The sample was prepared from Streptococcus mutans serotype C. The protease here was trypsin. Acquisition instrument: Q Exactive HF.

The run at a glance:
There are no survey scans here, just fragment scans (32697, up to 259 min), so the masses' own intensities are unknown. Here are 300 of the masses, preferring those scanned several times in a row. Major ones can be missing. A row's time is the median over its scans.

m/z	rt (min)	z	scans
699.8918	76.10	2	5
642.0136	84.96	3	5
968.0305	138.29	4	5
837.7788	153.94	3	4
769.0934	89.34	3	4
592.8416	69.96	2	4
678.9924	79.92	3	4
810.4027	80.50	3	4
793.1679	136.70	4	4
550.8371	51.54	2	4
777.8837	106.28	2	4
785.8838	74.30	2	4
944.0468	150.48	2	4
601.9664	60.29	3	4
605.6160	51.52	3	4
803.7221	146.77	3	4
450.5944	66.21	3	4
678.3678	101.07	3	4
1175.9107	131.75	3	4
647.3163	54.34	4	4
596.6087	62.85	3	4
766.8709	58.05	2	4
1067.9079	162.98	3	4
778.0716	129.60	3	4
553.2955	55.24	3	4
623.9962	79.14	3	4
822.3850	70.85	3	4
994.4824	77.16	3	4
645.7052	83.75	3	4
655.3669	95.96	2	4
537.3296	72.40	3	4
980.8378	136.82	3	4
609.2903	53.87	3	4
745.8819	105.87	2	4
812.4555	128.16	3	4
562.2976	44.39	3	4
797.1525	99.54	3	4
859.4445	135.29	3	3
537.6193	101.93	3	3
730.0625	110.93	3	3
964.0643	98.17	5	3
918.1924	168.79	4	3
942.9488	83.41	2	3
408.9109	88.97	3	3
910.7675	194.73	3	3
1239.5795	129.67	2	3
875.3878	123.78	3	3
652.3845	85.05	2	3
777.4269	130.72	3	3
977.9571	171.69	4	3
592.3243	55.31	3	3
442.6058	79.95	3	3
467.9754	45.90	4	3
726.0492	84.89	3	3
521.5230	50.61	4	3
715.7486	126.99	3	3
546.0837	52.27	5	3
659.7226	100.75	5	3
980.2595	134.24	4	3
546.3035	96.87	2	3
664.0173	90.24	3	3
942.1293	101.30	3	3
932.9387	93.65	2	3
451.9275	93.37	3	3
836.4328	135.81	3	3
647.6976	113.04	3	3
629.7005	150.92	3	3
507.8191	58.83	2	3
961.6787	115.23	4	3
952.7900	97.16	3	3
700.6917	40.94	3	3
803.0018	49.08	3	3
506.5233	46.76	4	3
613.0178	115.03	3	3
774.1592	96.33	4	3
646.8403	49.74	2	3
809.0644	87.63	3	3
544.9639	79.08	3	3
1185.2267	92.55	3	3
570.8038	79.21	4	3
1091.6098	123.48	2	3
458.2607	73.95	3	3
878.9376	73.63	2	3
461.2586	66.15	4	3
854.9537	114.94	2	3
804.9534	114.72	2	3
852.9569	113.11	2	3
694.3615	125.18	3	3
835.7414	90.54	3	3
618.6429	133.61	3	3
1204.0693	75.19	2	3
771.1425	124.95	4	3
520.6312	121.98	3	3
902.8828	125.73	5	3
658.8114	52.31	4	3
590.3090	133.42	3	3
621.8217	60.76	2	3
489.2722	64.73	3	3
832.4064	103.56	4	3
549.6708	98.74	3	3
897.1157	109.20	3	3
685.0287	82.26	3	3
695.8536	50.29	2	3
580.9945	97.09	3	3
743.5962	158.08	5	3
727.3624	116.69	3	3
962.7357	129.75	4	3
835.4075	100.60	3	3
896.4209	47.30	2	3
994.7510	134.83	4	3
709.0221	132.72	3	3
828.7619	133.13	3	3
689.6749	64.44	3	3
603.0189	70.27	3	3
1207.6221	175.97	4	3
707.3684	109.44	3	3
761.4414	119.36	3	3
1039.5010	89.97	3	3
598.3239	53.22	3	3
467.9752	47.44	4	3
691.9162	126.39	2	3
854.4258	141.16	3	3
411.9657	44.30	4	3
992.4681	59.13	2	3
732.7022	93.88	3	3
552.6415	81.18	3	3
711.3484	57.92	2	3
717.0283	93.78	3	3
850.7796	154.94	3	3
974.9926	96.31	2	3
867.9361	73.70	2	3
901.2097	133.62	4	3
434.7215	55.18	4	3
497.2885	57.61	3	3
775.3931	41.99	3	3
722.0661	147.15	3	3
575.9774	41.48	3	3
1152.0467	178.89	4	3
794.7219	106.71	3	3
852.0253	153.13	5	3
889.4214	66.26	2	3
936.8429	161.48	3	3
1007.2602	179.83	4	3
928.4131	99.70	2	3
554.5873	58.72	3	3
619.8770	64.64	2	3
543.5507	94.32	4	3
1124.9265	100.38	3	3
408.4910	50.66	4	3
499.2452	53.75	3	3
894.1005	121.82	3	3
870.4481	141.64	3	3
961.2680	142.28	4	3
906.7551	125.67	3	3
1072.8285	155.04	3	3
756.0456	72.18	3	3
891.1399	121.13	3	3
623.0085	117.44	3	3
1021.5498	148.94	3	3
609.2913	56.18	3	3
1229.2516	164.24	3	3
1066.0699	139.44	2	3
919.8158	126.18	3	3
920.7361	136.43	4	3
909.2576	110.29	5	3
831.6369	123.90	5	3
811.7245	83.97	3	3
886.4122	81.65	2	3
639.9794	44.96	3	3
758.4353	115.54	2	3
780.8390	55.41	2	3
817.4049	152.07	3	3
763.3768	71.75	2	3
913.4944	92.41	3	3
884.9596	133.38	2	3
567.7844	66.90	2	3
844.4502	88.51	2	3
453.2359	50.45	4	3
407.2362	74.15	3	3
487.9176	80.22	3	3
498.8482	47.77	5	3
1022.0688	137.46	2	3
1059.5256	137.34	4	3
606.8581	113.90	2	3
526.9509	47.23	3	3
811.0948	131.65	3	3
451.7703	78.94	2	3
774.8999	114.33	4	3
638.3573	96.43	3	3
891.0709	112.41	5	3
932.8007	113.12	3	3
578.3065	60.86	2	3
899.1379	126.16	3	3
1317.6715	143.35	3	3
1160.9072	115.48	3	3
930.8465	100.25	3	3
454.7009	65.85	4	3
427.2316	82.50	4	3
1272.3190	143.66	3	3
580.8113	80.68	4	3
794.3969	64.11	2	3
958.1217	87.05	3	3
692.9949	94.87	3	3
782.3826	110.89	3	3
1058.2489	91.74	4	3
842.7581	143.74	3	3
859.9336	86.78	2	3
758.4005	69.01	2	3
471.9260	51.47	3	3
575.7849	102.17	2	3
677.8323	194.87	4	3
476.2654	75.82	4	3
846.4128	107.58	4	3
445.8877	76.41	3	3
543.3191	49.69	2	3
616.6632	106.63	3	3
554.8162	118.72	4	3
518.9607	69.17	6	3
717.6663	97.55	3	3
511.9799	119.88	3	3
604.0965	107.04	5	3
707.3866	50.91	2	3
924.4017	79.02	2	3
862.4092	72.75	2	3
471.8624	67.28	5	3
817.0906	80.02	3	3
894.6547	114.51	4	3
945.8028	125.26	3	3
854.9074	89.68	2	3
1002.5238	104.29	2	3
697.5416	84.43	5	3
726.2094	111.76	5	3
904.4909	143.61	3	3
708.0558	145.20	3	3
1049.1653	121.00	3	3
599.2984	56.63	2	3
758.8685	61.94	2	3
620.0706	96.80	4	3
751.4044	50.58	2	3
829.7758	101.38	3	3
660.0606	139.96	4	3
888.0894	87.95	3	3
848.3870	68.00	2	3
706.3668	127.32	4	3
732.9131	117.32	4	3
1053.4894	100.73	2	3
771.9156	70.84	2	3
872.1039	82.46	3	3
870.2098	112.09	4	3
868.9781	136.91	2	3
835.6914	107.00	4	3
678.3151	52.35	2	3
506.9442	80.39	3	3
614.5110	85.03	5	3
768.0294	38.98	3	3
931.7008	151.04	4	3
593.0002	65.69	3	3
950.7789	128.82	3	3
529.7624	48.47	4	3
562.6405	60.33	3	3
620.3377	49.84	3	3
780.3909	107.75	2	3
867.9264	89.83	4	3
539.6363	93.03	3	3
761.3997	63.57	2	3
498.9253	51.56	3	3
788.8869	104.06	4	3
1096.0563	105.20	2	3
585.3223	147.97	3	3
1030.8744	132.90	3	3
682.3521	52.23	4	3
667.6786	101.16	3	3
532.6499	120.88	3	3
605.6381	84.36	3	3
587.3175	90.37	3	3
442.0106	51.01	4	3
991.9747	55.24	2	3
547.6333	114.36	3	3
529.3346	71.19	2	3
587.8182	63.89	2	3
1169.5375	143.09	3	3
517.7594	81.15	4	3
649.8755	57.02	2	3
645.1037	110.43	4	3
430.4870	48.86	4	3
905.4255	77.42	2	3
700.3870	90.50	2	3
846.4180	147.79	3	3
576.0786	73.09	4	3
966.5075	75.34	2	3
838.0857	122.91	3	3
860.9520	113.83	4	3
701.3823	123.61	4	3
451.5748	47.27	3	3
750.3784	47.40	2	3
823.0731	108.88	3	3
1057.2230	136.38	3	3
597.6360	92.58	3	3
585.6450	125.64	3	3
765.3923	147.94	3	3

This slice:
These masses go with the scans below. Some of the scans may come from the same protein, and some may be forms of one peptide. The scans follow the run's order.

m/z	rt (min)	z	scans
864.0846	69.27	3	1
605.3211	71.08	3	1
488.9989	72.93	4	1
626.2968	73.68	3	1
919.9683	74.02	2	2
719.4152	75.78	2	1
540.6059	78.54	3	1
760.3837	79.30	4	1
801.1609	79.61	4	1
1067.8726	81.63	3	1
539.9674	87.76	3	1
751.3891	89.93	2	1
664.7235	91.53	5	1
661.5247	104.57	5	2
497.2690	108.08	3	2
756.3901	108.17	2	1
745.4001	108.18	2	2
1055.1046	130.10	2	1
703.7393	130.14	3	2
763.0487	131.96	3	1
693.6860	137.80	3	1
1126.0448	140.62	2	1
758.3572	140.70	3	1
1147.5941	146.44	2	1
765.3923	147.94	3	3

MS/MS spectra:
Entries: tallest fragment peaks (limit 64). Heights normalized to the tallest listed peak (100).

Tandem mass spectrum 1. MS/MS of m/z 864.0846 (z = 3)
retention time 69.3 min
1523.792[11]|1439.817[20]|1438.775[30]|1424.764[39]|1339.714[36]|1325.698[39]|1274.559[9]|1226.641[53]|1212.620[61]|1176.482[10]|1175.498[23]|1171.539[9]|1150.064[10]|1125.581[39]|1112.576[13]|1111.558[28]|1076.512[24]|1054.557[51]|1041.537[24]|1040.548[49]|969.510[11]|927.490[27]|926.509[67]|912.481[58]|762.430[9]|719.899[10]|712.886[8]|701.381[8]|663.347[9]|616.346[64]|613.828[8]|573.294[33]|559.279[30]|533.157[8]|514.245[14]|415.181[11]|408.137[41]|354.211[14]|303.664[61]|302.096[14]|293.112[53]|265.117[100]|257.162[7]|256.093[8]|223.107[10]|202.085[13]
Peak annotations: -
Proposed sequence: no peptide assigned

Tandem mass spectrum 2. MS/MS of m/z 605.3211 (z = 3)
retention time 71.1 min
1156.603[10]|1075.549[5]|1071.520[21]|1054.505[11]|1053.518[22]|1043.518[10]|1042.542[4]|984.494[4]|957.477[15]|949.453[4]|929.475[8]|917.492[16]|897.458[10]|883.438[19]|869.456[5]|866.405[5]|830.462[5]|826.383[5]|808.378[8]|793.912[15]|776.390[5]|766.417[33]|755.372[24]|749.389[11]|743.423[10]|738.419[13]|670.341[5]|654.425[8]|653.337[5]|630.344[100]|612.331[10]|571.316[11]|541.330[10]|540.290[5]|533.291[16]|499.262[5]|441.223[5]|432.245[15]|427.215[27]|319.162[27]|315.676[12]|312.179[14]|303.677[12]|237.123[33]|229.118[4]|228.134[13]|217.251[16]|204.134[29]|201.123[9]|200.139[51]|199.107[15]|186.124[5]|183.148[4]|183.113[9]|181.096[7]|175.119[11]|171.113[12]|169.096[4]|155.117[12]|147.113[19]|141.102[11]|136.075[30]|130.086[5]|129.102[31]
Peak annotations: 147.11 y1 +K; 204.13 y2 +G; 319.16 y3 +D; 432.25 y4 +I; 533.29 y5 +T; 630.34 y6 +P; 315.68 y6(2+); 743.42 y7 +L; 830.46 y8 +S; 917.49 y9 +S; 793.91 y15(2+); 228.13 b2 +NI; 499.26 b4 +DR; 653.34 b6 +PG; 766.42 b7 +L; 897.46 b8 +M; 984.49 b9 +S; 1071.52 b10 +S; 129.10 y1-H2O; 130.09 y1-NH3; 186.12 y2-H2O; 612.33 y6-H2O; 749.39 b7-NH3; 1053.52 b10-H2O; 1054.51 b10-NH3; 200.14 a2; 171.11 int GL; 181.10 int PT-H2O; 183.11 int SL-H2O; 199.11 int PT; 201.12 int SL; 229.12 int ID; 427.22 int PTID
Proposed sequence: NIDRPGLMSSLPTIDGK
ID confidence: high
From: Phosphate acyltransferase (plsX, Q8DWL9)

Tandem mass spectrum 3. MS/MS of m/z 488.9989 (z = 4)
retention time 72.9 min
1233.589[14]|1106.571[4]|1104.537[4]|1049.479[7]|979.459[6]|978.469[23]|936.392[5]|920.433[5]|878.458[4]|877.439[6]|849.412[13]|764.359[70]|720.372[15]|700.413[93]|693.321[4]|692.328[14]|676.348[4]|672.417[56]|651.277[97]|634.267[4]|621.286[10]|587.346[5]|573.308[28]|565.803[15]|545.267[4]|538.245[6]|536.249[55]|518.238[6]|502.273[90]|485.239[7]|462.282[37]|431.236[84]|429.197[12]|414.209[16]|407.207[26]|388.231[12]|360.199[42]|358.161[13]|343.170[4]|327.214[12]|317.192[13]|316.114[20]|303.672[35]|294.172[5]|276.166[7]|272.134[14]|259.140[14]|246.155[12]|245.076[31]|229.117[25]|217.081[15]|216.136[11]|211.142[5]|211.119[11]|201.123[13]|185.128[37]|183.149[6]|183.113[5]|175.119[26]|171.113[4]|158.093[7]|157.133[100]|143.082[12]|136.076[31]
Peak annotations: 360.20 y3 +ARN; 431.24 y4 +A; 502.27 y5 +A; 573.31 y6 +A; 720.37 y7 +F; 849.41 y8 +E; 978.47 y9 +E; 1106.57 y10 +K; 185.13 b2 +AI; 1104.54 b10; 1233.59 b11 +E; 272.13 y2-NH3; 343.17 y3-NH3; 414.21 y4-NH3; 485.24 y5-NH3; 545.27 y10-NH3(2+); 157.13 a2; 316.11 int DEA; 358.16 int IDE; 429.20 int IDEA
Proposed sequence: AIIDEAFSKEEFAAAARN
ID confidence: high
From: L-lactate dehydrogenase (ldh, P26283)

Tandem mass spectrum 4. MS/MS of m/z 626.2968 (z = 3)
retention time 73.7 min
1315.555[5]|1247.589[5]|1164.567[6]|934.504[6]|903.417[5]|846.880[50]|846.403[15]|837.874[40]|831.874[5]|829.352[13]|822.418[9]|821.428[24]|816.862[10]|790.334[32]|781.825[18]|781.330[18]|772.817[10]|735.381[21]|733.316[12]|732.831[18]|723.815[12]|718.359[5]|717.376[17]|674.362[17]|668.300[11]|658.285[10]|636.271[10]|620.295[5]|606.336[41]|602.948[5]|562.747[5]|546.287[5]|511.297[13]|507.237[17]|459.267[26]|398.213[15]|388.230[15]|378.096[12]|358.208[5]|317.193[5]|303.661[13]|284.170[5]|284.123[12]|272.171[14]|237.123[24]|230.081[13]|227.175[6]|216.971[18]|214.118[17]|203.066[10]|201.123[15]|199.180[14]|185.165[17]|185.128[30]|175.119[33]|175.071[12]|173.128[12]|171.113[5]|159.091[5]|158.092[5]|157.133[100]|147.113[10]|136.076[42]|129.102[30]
Peak annotations: 175.12 y1 +R; 317.19 y3 +AA; 388.23 y4 +A; 459.27 y5 +A; 606.34 y6 +F; 735.38 y7 +E; 668.30 y12(2+); 732.83 y13(2+) +E; 790.33 y14(2+) +D; 846.88 y15(2+) +I; 903.42 y16(2+) +I; 185.13 b2 +AI; 636.27 b11(2+); 158.09 y1-NH3; 718.36 y7-NH3; 723.82 y13-H2O(2+); 781.33 y14-H2O(2+); 781.83 y14-NH3(2+); 837.87 y15-H2O(2+); 562.75 b10-H2O(2+); 157.13 a2; 620.30 precursor-H2O(3+); 199.18 int II-CO; 214.12 int AAA; 227.18 int II
Proposed sequence: AIIDEAFSKEEFAAAAR + a calcium ion in place of two protons (+37.947 Da) (site open)
ID confidence: fairly high
From: L-lactate dehydrogenase (ldh, P26283)

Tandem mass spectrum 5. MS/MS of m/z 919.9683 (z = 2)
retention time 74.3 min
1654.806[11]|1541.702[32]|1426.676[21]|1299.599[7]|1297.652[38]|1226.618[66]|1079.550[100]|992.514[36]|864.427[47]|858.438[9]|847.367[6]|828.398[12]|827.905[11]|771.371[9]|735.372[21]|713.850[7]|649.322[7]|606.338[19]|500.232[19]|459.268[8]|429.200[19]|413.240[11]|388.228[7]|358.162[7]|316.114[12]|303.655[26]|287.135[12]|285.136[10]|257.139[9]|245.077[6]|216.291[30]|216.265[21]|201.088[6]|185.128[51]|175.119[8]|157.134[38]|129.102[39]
Compared with scan 4, the neutral mass is about 37.95 Da lighter. Recurring here: that scan's b2, y1, y4, y5, y6 and y7. Shifted by that mass, divided by the ion's charge: that scan's y12(2+) to 649.32, y13(2+) to 713.85, y14(2+) to 771.37, y15(2+) to 827.91.
Peak annotations: 175.12 y1 +R; 388.23 y4 +AAA; 459.27 y5 +A; 606.34 y6 +F; 735.37 y7 +E; 864.43 y8 +E; 992.51 y9 +K; 1079.55 y10 +S; 1226.62 y11 +F; 1297.65 y12 +A; 649.32 y12(2+); 1426.68 y13 +E; 713.85 y13(2+); 1541.70 y14 +D; 771.37 y14(2+); 1654.81 y15 +I; 827.91 y15(2+); 185.13 b2 +AI; 413.24 b4 +ID; 157.13 a2; 201.09 int EA; 245.08 int DE; 316.11 int DEA; 358.16 int IDE; 429.20 int IDEA
Proposed sequence: AIIDEAFSKEEFAAAAR
ID confidence: high
From: L-lactate dehydrogenase (ldh, P26283)

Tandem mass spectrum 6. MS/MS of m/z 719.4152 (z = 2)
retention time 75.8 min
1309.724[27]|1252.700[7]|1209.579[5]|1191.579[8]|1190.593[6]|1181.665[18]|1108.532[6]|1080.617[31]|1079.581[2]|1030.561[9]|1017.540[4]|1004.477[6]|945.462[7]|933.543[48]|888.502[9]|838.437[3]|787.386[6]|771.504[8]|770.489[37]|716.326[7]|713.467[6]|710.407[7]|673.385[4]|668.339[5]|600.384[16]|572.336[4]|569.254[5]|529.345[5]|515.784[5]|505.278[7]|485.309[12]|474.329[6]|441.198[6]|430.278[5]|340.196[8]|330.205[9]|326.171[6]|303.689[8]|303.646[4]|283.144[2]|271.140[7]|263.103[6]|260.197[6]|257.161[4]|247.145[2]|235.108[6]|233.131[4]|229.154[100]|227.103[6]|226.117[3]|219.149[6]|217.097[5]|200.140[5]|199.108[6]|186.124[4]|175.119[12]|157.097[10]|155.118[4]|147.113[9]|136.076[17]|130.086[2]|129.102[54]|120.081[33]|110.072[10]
Peak annotations: 175.12 y1 +R; 430.28 y4 +ALA; 529.35 y5 +V; 600.38 y6 +A; 713.47 y7 +I; 770.49 y8 +G; 933.54 y9 +Y; 1080.62 y10 +F; 1181.67 y11 +T; 1252.70 y12 +A; 1309.72 y13 +G; 186.12 b2 +KG; 257.16 b3 +A; 505.28 b5 +TF; 668.34 b6 +Y; 838.44 b8 +GI; 1079.58 b11 +AVA; 340.20 b4-H2O; 710.41 precursor-H2O(2+); 120.08 imm(F); 136.08 imm(Y)
Proposed sequence: KGATFYGIAVALAR
ID confidence: high
From: L-lactate dehydrogenase (ldh, P26283)

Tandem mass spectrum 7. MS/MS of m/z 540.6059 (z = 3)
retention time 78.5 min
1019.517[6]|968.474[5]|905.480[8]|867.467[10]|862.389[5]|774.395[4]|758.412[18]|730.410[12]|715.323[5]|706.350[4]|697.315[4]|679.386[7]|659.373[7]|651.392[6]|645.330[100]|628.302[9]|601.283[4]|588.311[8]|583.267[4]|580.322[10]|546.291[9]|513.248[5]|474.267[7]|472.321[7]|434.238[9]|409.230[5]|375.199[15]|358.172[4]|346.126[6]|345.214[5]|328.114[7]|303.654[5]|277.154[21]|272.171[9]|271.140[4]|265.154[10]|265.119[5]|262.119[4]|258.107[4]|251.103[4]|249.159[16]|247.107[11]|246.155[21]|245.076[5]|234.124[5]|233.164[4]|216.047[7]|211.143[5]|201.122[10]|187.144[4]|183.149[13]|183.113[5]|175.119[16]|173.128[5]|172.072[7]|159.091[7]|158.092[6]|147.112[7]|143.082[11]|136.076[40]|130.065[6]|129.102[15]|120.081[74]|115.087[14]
Peak annotations: 175.12 y1 +R; 246.16 y2 +A; 375.20 y3 +E; 474.27 y4 +V; 588.31 y5 +N; 645.33 y6 +G; 758.41 y7 +I; 905.48 y8 +F; 1019.52 y9 +N; 143.08 b2 +AA; 258.11 b3 +D; 601.28 b6 +ETL; 715.32 b7 +N; 862.39 b8 +F; 158.09 y1-NH3; 358.17 y3-NH3; 628.30 y6-NH3; 583.27 b6-H2O; 697.32 b7-H2O; 115.09 a2; 172.07 int GN; 234.12 int NF-CO; 245.08 int DE; 262.12 int NF; 271.14 int GNV; 328.11 int DET-H2O; 346.13 int DET; 120.08 imm(F)
Proposed sequence: AADETLNFIGNVEAR
ID confidence: high
From: Phosphate acyltransferase (plsX, Q8DWL9)

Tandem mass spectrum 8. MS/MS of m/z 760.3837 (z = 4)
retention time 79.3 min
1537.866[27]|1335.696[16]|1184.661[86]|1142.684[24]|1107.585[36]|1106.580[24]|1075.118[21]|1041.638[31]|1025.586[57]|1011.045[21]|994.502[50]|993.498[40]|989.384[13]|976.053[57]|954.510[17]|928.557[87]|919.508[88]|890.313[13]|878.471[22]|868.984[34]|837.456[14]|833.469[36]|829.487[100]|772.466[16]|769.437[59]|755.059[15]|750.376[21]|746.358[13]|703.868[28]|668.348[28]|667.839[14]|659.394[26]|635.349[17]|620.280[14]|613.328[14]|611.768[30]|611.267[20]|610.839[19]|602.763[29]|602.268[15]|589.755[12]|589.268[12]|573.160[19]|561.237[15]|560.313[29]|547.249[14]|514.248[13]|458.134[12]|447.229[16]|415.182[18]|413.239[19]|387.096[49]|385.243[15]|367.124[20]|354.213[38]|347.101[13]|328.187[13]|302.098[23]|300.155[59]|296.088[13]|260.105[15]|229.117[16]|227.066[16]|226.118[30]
Peak annotations: 1184.66 y11; 1537.87 y14 +PQK; 769.44 y14(2+); 833.47 y16(2+) +GA; 868.98 y17(2+) +A; 919.51 y18(2+) +T; 976.05 y19(2+) +I; 1025.59 y20(2+) +V; 1075.12 y21(2+) +V; 890.31 b8; 989.38 b9 +V; 227.07 b2-H2O; 387.10 b3-H2O; 458.13 b4-H2O; 573.16 b5-H2O; 226.12 int GAP; 300.16 int ADL; 302.10 int DAD; 328.19 int DLV; 347.10 int DC[Carbamidomethyl]A; 354.21 int PQK; 385.24 int VITA; 415.18 int DADL
Proposed sequence: EDC[Carbamidomethyl]ADADLVVITAGAPQKPGETRLDLVGK
ID confidence: fairly high
From: L-lactate dehydrogenase (ldh, P26283)

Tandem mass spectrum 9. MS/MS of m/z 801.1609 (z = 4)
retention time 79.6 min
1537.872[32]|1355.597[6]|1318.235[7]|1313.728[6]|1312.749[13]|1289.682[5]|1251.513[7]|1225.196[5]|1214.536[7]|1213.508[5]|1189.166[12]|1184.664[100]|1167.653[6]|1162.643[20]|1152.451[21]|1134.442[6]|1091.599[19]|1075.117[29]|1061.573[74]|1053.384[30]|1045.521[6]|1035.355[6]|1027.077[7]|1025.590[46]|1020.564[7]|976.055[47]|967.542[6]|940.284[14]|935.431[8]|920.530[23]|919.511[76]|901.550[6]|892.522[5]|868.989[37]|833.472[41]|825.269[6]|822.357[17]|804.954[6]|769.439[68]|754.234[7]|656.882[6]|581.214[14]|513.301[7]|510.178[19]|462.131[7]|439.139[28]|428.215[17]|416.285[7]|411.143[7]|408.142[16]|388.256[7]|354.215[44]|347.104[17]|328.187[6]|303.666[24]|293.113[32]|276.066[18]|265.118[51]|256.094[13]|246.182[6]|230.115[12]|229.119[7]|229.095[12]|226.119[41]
Relative to scan 8, the neutral mass is about 163.11 Da heavier. Shared peaks include scan 8's y14, y14(2+), y16(2+), y17(2+), y18(2+), y19(2+), y20(2+) and y21(2+).
Peak annotations: 416.29 y4; 901.55 y8; 1184.66 y11 +PGE; 1312.75 y12 +K; 656.88 y12(2+); 1537.87 y14 +PQ; 769.44 y14(2+); 513.30 y14(3+); 804.95 y15(2+) +A; 833.47 y16(2+) +G; 868.99 y17(2+) +A; 919.51 y18(2+) +T; 976.06 y19(2+) +I; 1025.59 y20(2+) +V; 1075.12 y21(2+) +V; 1189.17 y23(2+) +DL; 293.11 b2 +YE; 408.14 b3 +D; 754.23 b6 +C[Carbamidomethyl]AD; 825.27 b7 +A; 940.28 b8 +D; 1053.38 b9 +L; 1152.45 b10 +V; 1251.51 b11 +V; 1167.65 y11-NH3; 967.54 y19-NH3(2+); 1035.36 b9-H2O; 1134.44 b10-H2O; 265.12 a2; 226.12 int PQ; 229.12 int DL; 230.12 int TAG; 276.07 int DC[Carbamidomethyl]; 328.19 int DLV; 347.10 int DC[Carbamidomethyl]A; 354.22 int PQK; 462.13 int DC[Carbamidomethyl]AD
Proposed sequence: YEDC[Carbamidomethyl]ADADLVVITAGAPQKPGETRLDLVGK
ID confidence: high
From: L-lactate dehydrogenase (ldh, P26283)

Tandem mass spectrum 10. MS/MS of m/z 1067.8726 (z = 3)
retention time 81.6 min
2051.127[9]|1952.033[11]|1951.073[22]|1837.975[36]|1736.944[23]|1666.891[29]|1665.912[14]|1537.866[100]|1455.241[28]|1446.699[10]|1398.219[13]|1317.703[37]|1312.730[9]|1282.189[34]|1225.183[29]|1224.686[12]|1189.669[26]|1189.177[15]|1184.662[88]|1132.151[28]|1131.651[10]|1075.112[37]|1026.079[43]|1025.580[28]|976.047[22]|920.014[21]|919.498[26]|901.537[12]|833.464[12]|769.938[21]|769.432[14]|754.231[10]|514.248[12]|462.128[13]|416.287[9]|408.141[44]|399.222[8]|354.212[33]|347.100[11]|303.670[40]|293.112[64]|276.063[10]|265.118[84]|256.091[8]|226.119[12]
Same neutral mass as scan 9, in a different charge state, but 2 min later. Shared peaks include scan 9's y14, y14(2+), y16(2+), y18(2+), y19(2+), y20(2+), y21(2+) and y23(2+).
Peak annotations: 416.29 y4; 901.54 y8; 1184.66 y11 +PGE; 1312.73 y12 +K; 1537.87 y14 +PQ; 769.43 y14(2+); 1665.91 y16 +GA; 833.46 y16(2+); 1736.94 y17 +A; 1837.98 y18 +T; 919.50 y18(2+); 1951.07 y19 +I; 976.05 y19(2+); 1025.58 y20(2+) +V; 1075.11 y21(2+) +V; 1131.65 y22(2+) +L; 1189.18 y23(2+) +D; 1224.69 y24(2+) +A; 1282.19 y25(2+) +D; 1317.70 y26(2+) +A; 1455.24 y28(2+) +DC[Carbamidomethyl]; 293.11 b2 +YE; 408.14 b3 +D; 754.23 b6 +C[Carbamidomethyl]AD; 265.12 a2; 226.12 int PQ; 276.06 int DC[Carbamidomethyl]; 347.10 int DC[Carbamidomethyl]A; 354.21 int PQK; 399.22 int ADLV; 462.13 int DC[Carbamidomethyl]AD; 769.94 y14(2+) 13C; 1026.08 y20(2+) 13C; 1189.67 y23(2+) 13C; 1225.18 y24(2+) 13C
Proposed sequence: YEDC[Carbamidomethyl]ADADLVVITAGAPQKPGETRLDLVGK
ID confidence: high
From: L-lactate dehydrogenase (ldh, P26283)

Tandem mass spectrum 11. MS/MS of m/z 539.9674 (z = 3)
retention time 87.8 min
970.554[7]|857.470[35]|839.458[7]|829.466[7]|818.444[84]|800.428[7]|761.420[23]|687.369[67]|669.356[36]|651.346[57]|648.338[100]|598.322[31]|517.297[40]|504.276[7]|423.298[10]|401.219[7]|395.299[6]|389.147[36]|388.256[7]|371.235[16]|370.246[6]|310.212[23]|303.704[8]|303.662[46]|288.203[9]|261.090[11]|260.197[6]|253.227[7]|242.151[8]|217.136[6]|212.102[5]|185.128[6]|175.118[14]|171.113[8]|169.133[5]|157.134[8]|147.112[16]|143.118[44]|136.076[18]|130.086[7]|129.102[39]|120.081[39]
Peak annotations: 147.11 y1 +K; 260.20 y2 +L; 388.26 y3 +Q; 517.30 y4 +E; 648.34 y5 +M; 761.42 y6 +I; 818.44 y7 +G; 687.37 b7; 857.47 b9 +LG; 970.55 b10 +I; 129.10 y1-H2O; 130.09 y1-NH3; 370.25 y3-H2O; 800.43 y7-H2O; 598.32 b6-H2O; 669.36 b7-H2O; 839.46 b9-H2O; 143.12 int LG-CO; 157.13 int AL-CO; 171.11 int LG; 185.13 int AL; 242.15 int QL; 261.09 int ME; 389.15 int MEQ
Proposed sequence: KSIEGTALGIMEQLK
ID confidence: high
From: Phosphate acyltransferase (plsX, Q8DWL9)

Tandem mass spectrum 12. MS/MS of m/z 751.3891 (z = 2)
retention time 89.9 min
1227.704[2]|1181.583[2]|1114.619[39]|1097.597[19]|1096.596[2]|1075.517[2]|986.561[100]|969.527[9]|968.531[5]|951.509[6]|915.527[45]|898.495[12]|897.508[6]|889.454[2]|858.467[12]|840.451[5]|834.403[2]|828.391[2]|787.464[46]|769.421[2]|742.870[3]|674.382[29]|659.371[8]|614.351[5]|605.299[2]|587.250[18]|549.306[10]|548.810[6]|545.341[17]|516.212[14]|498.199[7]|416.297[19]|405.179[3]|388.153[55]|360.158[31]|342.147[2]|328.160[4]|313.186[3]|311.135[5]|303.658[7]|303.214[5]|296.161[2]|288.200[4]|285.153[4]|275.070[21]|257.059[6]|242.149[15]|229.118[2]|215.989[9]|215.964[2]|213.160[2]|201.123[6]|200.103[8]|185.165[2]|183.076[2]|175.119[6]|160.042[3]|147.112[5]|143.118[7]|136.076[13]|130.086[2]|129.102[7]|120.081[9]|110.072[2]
Peak annotations: -
Proposed sequence: no reliable match

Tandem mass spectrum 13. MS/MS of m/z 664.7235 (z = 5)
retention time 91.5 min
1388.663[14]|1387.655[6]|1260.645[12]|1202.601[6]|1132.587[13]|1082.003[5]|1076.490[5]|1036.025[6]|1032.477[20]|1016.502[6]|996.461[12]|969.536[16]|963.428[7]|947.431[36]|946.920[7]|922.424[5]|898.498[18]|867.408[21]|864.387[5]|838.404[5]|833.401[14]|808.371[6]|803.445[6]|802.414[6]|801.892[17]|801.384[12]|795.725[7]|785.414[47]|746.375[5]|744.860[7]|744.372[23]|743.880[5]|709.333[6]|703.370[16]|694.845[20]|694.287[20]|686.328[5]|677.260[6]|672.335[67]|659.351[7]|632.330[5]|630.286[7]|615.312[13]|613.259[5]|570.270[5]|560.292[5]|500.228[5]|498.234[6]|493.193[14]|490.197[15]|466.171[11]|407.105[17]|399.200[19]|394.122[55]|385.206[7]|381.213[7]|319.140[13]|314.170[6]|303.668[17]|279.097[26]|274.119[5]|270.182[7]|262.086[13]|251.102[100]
Peak annotations: 381.21 y3 +YAK; 615.31 y5 +SF; 672.34 y6 +G; 785.41 y7 +L; 898.50 y8 +I; 969.54 y9 +A; 1132.59 y10 +Y; 1260.65 y11 +Q; 1036.03 y18(2+); 795.73 y21(3+) +NAE; 838.40 y23(3+) +GA; 319.14 b3 +GFN; 466.17 b4 +M[Oxidation]; 694.29 b6 +LD; 864.39 b8 +LG; 630.29 b6-CH4SO; 677.26 b6-NH3; 1387.66 b26-H2O(2+); 490.20 int NM[Oxidation]LD
Proposed sequence: GFNM[Oxidation]LDLGANAENTAHHLHQYAILGSFYAK
ID confidence: high
From: Phosphate acyltransferase (plsX, Q8DWL9)
Probably co-isolated: DYDVVAVC[Carbamidomethyl]MDVGEGKDLEFIHDK, charge 4, m/z 664.31; its peaks: 279.10 b2; 394.12 b3; 399.20 y3; 493.19 b4; 659.35 y5; 1016.50 y8

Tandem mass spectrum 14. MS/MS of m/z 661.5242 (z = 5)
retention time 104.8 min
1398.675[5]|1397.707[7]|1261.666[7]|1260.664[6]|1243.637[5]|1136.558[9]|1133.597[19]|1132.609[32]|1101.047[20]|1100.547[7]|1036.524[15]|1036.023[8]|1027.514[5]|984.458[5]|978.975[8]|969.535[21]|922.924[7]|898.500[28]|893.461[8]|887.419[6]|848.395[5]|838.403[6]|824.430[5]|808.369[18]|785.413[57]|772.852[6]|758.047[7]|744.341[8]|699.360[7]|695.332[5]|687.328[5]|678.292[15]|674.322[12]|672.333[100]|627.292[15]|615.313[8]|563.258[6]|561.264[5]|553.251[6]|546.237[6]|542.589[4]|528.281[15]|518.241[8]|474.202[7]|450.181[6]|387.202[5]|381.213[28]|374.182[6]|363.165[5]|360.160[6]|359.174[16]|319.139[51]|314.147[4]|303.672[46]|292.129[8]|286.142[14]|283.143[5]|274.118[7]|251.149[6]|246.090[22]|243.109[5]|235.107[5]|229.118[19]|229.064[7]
Against scan 13, this peptide measures about 16.00 Da lighter. Recurring here: that scan's y6, y7, y8, y9, y10, y11, y18(2+) and y23(3+). Moved by the same mass: that scan's b4 to 450.18, b6 to 678.29, b8 to 848.40.
Peak annotations: 381.21 y3 +YAK; 528.28 y4 +F; 615.31 y5 +S; 672.33 y6 +G; 785.41 y7 +L; 898.50 y8 +I; 969.54 y9 +A; 1132.61 y10 +Y; 1260.66 y11 +Q; 1397.71 y12 +H; 699.36 y12(2+); 824.43 y14(2+) +HL; 1036.02 y18(2+); 1100.55 y19(2+) +E; 838.40 y23(3+); 319.14 b3 +GFN; 450.18 b4 +M; 563.26 b5 +L; 678.29 b6 +D; 848.40 b8 +LG; 1243.64 y11-NH3; 1027.51 y18-NH3(2+); 546.24 b5-NH3; 229.12 int LD; 235.11 int YA; 243.11 int GAN; 246.09 int NM; 251.15 int HL; 286.14 int DLG; 292.13 int QY; 314.15 int GANA; 359.17 int NML; 360.16 int MLD; 363.17 int QYA; 474.20 int NMLD; 1036.52 y18(2+) 13C; 1261.67 y11 13C
Proposed sequence: GFNMLDLGANAENTAHHLHQYAILGSFYAK
ID confidence: high
From: Phosphate acyltransferase (plsX, Q8DWL9)

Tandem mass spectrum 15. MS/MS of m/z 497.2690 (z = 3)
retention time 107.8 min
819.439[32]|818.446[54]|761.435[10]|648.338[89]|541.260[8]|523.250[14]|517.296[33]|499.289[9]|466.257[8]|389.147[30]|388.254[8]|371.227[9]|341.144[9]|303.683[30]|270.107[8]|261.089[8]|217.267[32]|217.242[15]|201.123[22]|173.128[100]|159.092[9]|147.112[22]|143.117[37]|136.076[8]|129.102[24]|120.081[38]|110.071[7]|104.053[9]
Compared with scan 11, the neutral mass is about 128.10 Da lighter. Recurring here: that scan's y1, y3, y4, y5 and y7.
Peak annotations: 147.11 y1 +K; 388.25 y3 +QL; 517.30 y4 +E; 648.34 y5 +M; 818.45 y7 +GI; 201.12 b2 +SI; 129.10 y1-H2O; 371.23 y3-NH3; 499.29 y4-H2O; 541.26 b6-H2O; 173.13 a2; 261.09 int ME; 389.15 int MEQ; 104.05 imm(M)
Proposed sequence: SIEGTALGIMEQLK
ID confidence: high
From: Phosphate acyltransferase (plsX, Q8DWL9)

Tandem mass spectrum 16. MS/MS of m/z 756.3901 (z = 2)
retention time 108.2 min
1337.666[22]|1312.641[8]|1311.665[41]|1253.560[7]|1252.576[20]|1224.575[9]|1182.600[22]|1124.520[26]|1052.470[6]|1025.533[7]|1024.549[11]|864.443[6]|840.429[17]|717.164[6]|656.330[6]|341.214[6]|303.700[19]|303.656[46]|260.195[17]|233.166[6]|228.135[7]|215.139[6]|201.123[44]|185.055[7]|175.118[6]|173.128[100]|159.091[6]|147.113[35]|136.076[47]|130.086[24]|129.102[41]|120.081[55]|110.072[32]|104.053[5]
Against scan 15, the neutral mass is about 21.98 Da heavier. Shared peaks include that scan's b2 and y1. Shifted by that mass: scan 15's y7 to 840.43.
Peak annotations: 147.11 y1 +K; 260.20 y2 +L; 840.43 y7; 1024.55 y9 +AL; 1182.60 y11 +GT; 1311.67 y12 +E; 656.33 y12(2+); 201.12 b2 +SI; 1124.52 b11; 1252.58 b12 +Q; 129.10 y1-H2O; 130.09 y1-NH3; 173.13 a2; 104.05 imm(M)
Proposed sequence: SIEGTALGIMEQLK with a sodium ion in place of a proton (+21.982 Da) (unlocalised)
ID confidence: fairly high
From: Phosphate acyltransferase (plsX, Q8DWL9)

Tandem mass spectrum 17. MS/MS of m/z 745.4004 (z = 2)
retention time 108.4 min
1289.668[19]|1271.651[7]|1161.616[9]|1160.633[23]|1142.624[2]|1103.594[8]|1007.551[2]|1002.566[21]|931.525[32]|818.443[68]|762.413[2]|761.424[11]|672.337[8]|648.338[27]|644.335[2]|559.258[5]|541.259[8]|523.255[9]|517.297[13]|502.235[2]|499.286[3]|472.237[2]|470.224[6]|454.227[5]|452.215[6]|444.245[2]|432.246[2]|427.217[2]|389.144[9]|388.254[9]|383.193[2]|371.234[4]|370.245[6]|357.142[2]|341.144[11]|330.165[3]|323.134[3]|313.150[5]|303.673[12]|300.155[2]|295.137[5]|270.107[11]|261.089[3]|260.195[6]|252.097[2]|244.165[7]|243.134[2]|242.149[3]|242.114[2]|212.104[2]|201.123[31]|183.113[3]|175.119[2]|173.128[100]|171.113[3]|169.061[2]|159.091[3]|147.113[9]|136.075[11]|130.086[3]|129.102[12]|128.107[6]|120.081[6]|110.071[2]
Same neutral mass as scan 15, at another charge. The peaks in common include scan 15's b2, y1, y3, y4, y5 and y7.
Peak annotations: 147.11 y1 +K; 260.20 y2 +L; 388.25 y3 +Q; 517.30 y4 +E; 648.34 y5 +M; 761.42 y6 +I; 818.44 y7 +G; 931.53 y8 +L; 1002.57 y9 +A; 1160.63 y11 +GT; 1289.67 y12 +E; 201.12 b2 +SI; 330.17 b3 +E; 129.10 y1-H2O; 130.09 y1-NH3; 370.25 y3-H2O; 499.29 y4-H2O; 1142.62 y11-H2O; 1271.65 y12-H2O; 183.11 b2-H2O; 470.22 b5-H2O; 541.26 b6-H2O; 173.13 a2; 171.11 int LG; 242.15 int QL; 243.13 int IE; 261.09 int ME; 300.16 int IEG; 502.24 int IMEQ
Proposed sequence: SIEGTALGIMEQLK
ID confidence: high
From: Phosphate acyltransferase (plsX, Q8DWL9)

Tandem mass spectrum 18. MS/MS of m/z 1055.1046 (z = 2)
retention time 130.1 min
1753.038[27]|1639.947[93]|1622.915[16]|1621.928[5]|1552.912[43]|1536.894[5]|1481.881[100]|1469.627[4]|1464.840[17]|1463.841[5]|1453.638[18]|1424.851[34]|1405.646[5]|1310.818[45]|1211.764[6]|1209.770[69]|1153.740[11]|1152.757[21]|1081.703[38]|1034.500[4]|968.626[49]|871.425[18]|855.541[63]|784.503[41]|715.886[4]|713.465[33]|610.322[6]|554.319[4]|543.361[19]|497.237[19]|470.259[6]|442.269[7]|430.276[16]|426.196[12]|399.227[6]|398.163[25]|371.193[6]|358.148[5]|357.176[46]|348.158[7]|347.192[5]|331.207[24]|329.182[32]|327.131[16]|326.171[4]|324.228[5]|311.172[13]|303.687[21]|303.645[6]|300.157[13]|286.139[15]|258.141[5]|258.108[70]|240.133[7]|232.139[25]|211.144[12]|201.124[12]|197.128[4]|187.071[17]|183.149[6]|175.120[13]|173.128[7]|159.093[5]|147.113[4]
Peak annotations: 175.12 y1 +R; 232.14 y2 +G; 331.21 y3 +V; 430.28 y4 +V; 543.36 y5 +L; 713.47 y7 +GL; 784.50 y8 +A; 855.54 y9 +A; 968.63 y10 +L; 1081.70 y11 +L; 1152.76 y12 +A; 1209.77 y13 +G; 1310.82 y14 +T; 1424.85 y15 +N; 1481.88 y16 +G; 1552.91 y17 +A; 1639.95 y18 +S; 1753.04 y19 +L; 187.07 b2 +AD; 258.11 b3 +A; 357.18 b4 +V; 470.26 b5 +L; 1464.84 y16-NH3; 1621.93 y18-H2O; 1622.92 y18-NH3; 610.32 b7-H2O; 329.18 a4; 442.27 a5; 173.13 int LS-CO; 201.12 int LS; 286.14 int DAV; 399.23 int DAVL
Proposed sequence: ADAVLSAGNTGALLAAGLLVVGR
ID confidence: high
From: Phosphate acyltransferase (plsX, Q8DWL9)

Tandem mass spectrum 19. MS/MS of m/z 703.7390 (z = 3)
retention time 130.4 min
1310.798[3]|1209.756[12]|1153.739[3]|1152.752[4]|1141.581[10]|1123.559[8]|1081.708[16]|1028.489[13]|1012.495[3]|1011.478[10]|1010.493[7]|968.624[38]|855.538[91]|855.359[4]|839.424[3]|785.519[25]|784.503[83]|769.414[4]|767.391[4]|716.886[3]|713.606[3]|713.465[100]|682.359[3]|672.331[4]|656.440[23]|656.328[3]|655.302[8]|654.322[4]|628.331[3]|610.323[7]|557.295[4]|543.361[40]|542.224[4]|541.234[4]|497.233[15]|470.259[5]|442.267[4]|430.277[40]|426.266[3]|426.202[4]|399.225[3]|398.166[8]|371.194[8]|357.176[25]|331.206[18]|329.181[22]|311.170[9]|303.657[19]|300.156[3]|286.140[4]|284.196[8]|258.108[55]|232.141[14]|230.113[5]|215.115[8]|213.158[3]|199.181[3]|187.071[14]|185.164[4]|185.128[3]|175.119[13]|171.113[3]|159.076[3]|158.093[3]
Same neutral mass as scan 18, at another charge and at about the same time. Shared peaks include that scan's y7, y8, y9, y10, y11, y12, y13 and y14.
Peak annotations: 175.12 y1 +R; 232.14 y2 +G; 331.21 y3 +V; 430.28 y4 +V; 543.36 y5 +L; 656.44 y6 +L; 713.47 y7 +G; 784.50 y8 +A; 855.54 y9 +A; 968.62 y10 +L; 1081.71 y11 +L; 1152.75 y12 +A; 1209.76 y13 +G; 1310.80 y14 +T; 187.07 b2 +AD; 258.11 b3 +A; 357.18 b4 +V; 470.26 b5 +L; 557.30 b6 +S; 628.33 b7 +A; 1028.49 b12; 1141.58 b13 +L; 158.09 y1-NH3; 215.12 y2-NH3; 610.32 b7-H2O; 1010.49 b12-H2O; 1011.48 b12-NH3; 159.08 a2; 230.11 a3; 329.18 a4; 442.27 a5; 171.11 int AV; 185.13 int AL; 185.16 int VL-CO; 213.16 int VL; 284.20 int AVL; 286.14 int DAV; 399.23 int DAVL
Proposed sequence: ADAVLSAGNTGALLAAGLLVVGR
ID confidence: high
From: Phosphate acyltransferase (plsX, Q8DWL9)

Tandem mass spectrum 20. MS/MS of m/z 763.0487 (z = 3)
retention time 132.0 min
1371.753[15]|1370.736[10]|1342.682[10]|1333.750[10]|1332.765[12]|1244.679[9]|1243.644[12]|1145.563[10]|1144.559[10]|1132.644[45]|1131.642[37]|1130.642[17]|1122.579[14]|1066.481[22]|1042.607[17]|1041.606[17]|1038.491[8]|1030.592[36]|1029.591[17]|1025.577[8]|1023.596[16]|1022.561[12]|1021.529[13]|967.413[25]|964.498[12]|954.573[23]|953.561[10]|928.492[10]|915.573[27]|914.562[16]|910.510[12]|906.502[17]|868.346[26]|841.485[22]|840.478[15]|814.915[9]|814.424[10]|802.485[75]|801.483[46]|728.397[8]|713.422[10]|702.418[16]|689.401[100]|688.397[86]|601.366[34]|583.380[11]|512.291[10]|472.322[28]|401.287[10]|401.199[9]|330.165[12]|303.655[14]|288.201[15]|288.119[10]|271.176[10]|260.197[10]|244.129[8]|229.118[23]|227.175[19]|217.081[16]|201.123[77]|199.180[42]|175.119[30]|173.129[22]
Peak annotations: 260.20 y2 +LK; 601.37 y6; 702.42 y7 +T; 906.50 y9 +GF; 1021.53 y10 +D; 1122.58 y11 +T; 814.42 y16(2+); 229.12 b2 +DL; 868.35 b8; 967.41 b9 +V; 1066.48 b10 +V; 201.12 a2; 1038.49 a10
Proposed sequence: DLMNSVADVVVTDGFTGNAVLK, carrying a sodium ion in place of a proton (+21.982 Da) at an undetermined site
ID confidence: fairly high
From: Phosphate acyltransferase (plsX, Q8DWL9)

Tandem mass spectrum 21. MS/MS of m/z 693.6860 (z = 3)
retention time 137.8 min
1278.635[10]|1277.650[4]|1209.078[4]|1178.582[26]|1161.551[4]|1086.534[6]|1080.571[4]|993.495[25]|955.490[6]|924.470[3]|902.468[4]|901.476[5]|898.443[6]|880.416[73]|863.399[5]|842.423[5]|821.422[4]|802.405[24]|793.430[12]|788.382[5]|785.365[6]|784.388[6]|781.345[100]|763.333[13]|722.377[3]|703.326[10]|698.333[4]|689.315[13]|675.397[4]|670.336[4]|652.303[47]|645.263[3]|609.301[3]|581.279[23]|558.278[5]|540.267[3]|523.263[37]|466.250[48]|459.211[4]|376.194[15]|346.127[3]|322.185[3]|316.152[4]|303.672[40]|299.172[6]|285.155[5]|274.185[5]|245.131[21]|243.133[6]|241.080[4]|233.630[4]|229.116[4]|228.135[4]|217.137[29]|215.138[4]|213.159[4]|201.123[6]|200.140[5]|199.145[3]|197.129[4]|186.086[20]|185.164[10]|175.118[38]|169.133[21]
Peak annotations: 175.12 y1 +R; 376.19 y3 +SN; 523.26 y4 +F; 652.30 y5 +E; 781.35 y6 +E; 880.42 y7 +V; 993.50 y8 +L; 1178.58 y10 +GQ; 1277.65 y11 +V; 245.13 b2 +IM; 703.33 b6; 802.41 b7 +V; 901.48 b8 +V; 1086.53 b10 +GQ; 763.33 y6-H2O; 863.40 y7-NH3; 1161.55 y10-NH3; 581.28 y10-NH3(2+); 788.38 y14-NH3(2+); 784.39 b7-H2O; 217.14 a2; 185.16 int LV-CO; 186.09 int GQ; 199.15 int VV; 201.12 int VE-CO; 213.16 int LV; 215.14 int LE-CO; 229.12 int VE; 243.13 int LE; 285.16 int VGQ; 299.17 int GQL; 316.15 int TDV; 459.21 int LETD
Proposed sequence: IMLETDVVGQLVEEFSNR
ID confidence: high
From: Phosphate acyltransferase (plsX, Q8DWL9)
Probably co-isolated: ALHDNFSIKEGLMTTIHAYTGDQMVLDGPHR, charge 5, m/z 694.34; its peaks: 322.19 b3; 466.25 y4; 793.43 y7; 898.44 b8; 924.47 y8

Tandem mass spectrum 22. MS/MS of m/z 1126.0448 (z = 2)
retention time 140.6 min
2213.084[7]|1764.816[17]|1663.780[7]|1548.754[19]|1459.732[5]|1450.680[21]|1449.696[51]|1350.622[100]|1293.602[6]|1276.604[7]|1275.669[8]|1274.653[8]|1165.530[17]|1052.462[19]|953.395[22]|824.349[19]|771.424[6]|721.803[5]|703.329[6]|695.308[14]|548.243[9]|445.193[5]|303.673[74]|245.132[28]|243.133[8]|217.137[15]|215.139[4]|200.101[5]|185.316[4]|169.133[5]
Relative to scan 21, this peptide measures about 172.04 Da heavier. Recurring here: scan 21's b2 and b6. Shifted by that mass: that scan's y3 to 548.24 (y5 here), y4 to 695.31 (y6 here), y5 to 824.35 (y7 here), y6 to 953.40 (y8 here), y7 to 1052.46 (y9 here).
Peak annotations: 548.24 y5; 695.31 y6 +F; 824.35 y7 +E; 953.40 y8 +E; 1052.46 y9 +V; 1165.53 y10 +L; 1293.60 y11 +Q; 1350.62 y12 +G; 1449.70 y13 +V; 1548.75 y14 +V; 1663.78 y15 +D; 1764.82 y16 +T; 245.13 b2 +IM; 703.33 b6; 217.14 a2; 215.14 int LE-CO; 243.13 int LE; 445.19 int ETDV
Proposed sequence: IMLETDVVGQLVEEFSNRGD
ID confidence: high
From: Phosphate acyltransferase (plsX, Q8DWL9)

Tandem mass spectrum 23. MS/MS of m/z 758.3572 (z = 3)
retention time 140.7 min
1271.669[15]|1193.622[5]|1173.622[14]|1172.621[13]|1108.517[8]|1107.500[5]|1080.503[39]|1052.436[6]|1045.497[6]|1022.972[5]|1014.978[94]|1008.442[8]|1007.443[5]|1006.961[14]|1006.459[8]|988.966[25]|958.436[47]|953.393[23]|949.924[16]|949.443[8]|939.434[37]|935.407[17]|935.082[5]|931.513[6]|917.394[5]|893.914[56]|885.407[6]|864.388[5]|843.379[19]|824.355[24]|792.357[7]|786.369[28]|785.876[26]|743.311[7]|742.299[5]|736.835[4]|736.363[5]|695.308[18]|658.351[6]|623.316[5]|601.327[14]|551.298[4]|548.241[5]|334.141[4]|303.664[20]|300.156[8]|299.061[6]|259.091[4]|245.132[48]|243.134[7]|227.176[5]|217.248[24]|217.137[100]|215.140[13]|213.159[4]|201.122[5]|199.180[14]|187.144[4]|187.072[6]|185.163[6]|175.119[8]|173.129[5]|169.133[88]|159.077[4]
Against scan 22, the neutral mass is about 21.97 Da heavier. Shared peaks include that scan's b2, y5, y6, y7 and y8.
Peak annotations: 548.24 y5; 695.31 y6 +F; 824.36 y7 +E; 953.39 y8 +E; 843.38 y15(2+); 893.91 y16(2+) +T; 958.44 y17(2+) +E; 1014.98 y18(2+) +L; 1080.50 y19(2+) +M; 245.13 b2 +IM; 1108.52 b10; 885.41 y16-NH3(2+); 949.92 y17-NH3(2+); 1006.46 y18-NH3(2+); 217.14 a2; 185.16 int LV-CO; 213.16 int LV; 215.14 int LE-CO; 243.13 int LE; 259.09 int EE; 1006.96 y18-NH3(2+) 13C
Proposed sequence: IMLETDVVGQLVEEFSNRGD with a sodium ion in place of a proton (+21.982 Da); the site is not settled
ID confidence: fairly high
From: Phosphate acyltransferase (plsX, Q8DWL9)

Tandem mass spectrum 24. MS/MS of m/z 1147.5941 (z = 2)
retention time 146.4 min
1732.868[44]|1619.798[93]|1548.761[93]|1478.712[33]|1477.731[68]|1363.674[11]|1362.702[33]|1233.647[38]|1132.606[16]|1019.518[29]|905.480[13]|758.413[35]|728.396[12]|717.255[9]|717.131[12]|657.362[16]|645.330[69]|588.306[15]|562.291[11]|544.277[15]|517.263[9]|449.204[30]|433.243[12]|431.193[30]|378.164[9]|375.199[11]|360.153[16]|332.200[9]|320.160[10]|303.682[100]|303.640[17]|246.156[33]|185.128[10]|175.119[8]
Compared with scan 7, this peptide measures about 674.38 Da heavier. Shared peaks include that scan's y1, y2, y3, y5, y6, y7, y8 and y9.
Peak annotations: 175.12 y1 +R; 246.16 y2 +A; 375.20 y3 +E; 588.31 y5 +NV; 645.33 y6 +G; 758.41 y7 +I; 905.48 y8 +F; 1019.52 y9 +N; 1132.61 y10 +L; 1233.65 y11 +T; 1362.70 y12 +E; 1477.73 y13 +D; 1548.76 y14 +A; 1619.80 y15 +A; 1732.87 y16 +L; 378.16 b3 +ETF; 449.20 b4 +A; 562.29 b5 +L; 360.15 b3-H2O; 431.19 b4-H2O; 544.28 b5-H2O; 657.36 b6-H2O; 728.40 b7-H2O; 185.13 int AL; 320.16 int TFA; 433.24 int TFAL
Proposed sequence: ETFALLAADETLNFIGNVEAR
ID confidence: fairly high
From: Phosphate acyltransferase (plsX, Q8DWL9)

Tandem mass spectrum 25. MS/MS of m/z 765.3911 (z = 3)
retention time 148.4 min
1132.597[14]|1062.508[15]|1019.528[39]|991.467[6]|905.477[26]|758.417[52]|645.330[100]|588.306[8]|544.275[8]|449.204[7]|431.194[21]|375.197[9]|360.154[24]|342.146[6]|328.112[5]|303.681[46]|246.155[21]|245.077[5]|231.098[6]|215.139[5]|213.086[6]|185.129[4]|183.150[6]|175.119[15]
Same neutral mass as scan 24, at another charge, but 2 min later. The peaks in common include that scan's y2, y3, y5, y6, y7, y8, y9 and y10.
Peak annotations: 175.12 y1 +R; 246.16 y2 +A; 375.20 y3 +E; 588.31 y5 +NV; 645.33 y6 +G; 758.42 y7 +I; 905.48 y8 +F; 1019.53 y9 +N; 1132.60 y10 +L; 231.10 b2 +ET; 449.20 b4 +FA; 213.09 b2-H2O; 360.15 b3-H2O; 431.19 b4-H2O; 544.28 b5-H2O; 185.13 int AL; 215.14 int TL; 245.08 int DE
Proposed sequence: ETFALLAADETLNFIGNVEAR
ID confidence: high
From: Phosphate acyltransferase (plsX, Q8DWL9)

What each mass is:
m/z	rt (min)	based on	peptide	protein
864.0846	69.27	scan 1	unlabelled	-
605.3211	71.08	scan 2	NIDRPGLMSSLPTIDGK	plsX
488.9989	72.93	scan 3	AIIDEAFSKEEFAAAARN	ldh
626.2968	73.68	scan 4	AIIDEAFSKEEFAAAAR, carrying a calcium ion in place of two protons (+37.947 Da) at an undetermined site	ldh
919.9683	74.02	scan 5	AIIDEAFSKEEFAAAAR	ldh
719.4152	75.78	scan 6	KGATFYGIAVALAR	ldh
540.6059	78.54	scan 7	AADETLNFIGNVEAR	plsX
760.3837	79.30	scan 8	EDC[Carbamidomethyl]ADADLVVITAGAPQKPGETRLDLVGK	ldh
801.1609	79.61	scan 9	YEDC[Carbamidomethyl]ADADLVVITAGAPQKPGETRLDLVGK	ldh
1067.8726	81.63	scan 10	YEDC[Carbamidomethyl]ADADLVVITAGAPQKPGETRLDLVGK	ldh
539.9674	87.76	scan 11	KSIEGTALGIMEQLK	plsX
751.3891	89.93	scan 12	unlabelled	-
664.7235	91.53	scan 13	GFNM[Oxidation]LDLGANAENTAHHLHQYAILGSFYAK	plsX
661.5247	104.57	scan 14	GFNMLDLGANAENTAHHLHQYAILGSFYAK	plsX
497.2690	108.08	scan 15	SIEGTALGIMEQLK	plsX
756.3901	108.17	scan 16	SIEGTALGIMEQLK with a sodium ion in place of a proton (+21.982 Da); the site is not settled	plsX
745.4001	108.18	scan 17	SIEGTALGIMEQLK	plsX
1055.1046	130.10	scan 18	ADAVLSAGNTGALLAAGLLVVGR	plsX
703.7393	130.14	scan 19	ADAVLSAGNTGALLAAGLLVVGR	plsX
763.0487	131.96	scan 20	DLMNSVADVVVTDGFTGNAVLK with a sodium ion in place of a proton (+21.982 Da) (unlocalised)	plsX
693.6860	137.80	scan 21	IMLETDVVGQLVEEFSNR	plsX
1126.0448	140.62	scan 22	IMLETDVVGQLVEEFSNRGD	plsX
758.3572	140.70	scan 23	IMLETDVVGQLVEEFSNRGD, carrying a sodium ion in place of a proton (+21.982 Da) at an undetermined site	plsX
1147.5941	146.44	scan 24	ETFALLAADETLNFIGNVEAR	plsX
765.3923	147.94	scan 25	ETFALLAADETLNFIGNVEAR	plsX

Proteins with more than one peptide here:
- Scans 2, 7, 11, 13, 14, 15, 16, 17, 18, 19, 20, 21, 22, 23, 24 and 25: 10 peptides of Phosphate acyltransferase (plsX, Q8DWL9). These scans cover residues 92-114, 117-163, 191-247 and 313-332 of its 332 residues.
- Scans 3, 4, 5, 6, 8, 9 and 10: 5 peptides of L-lactate dehydrogenase (ldh, P26283). These scans cover residues 71-100, 232-245 and 311-328 of its 328 residues.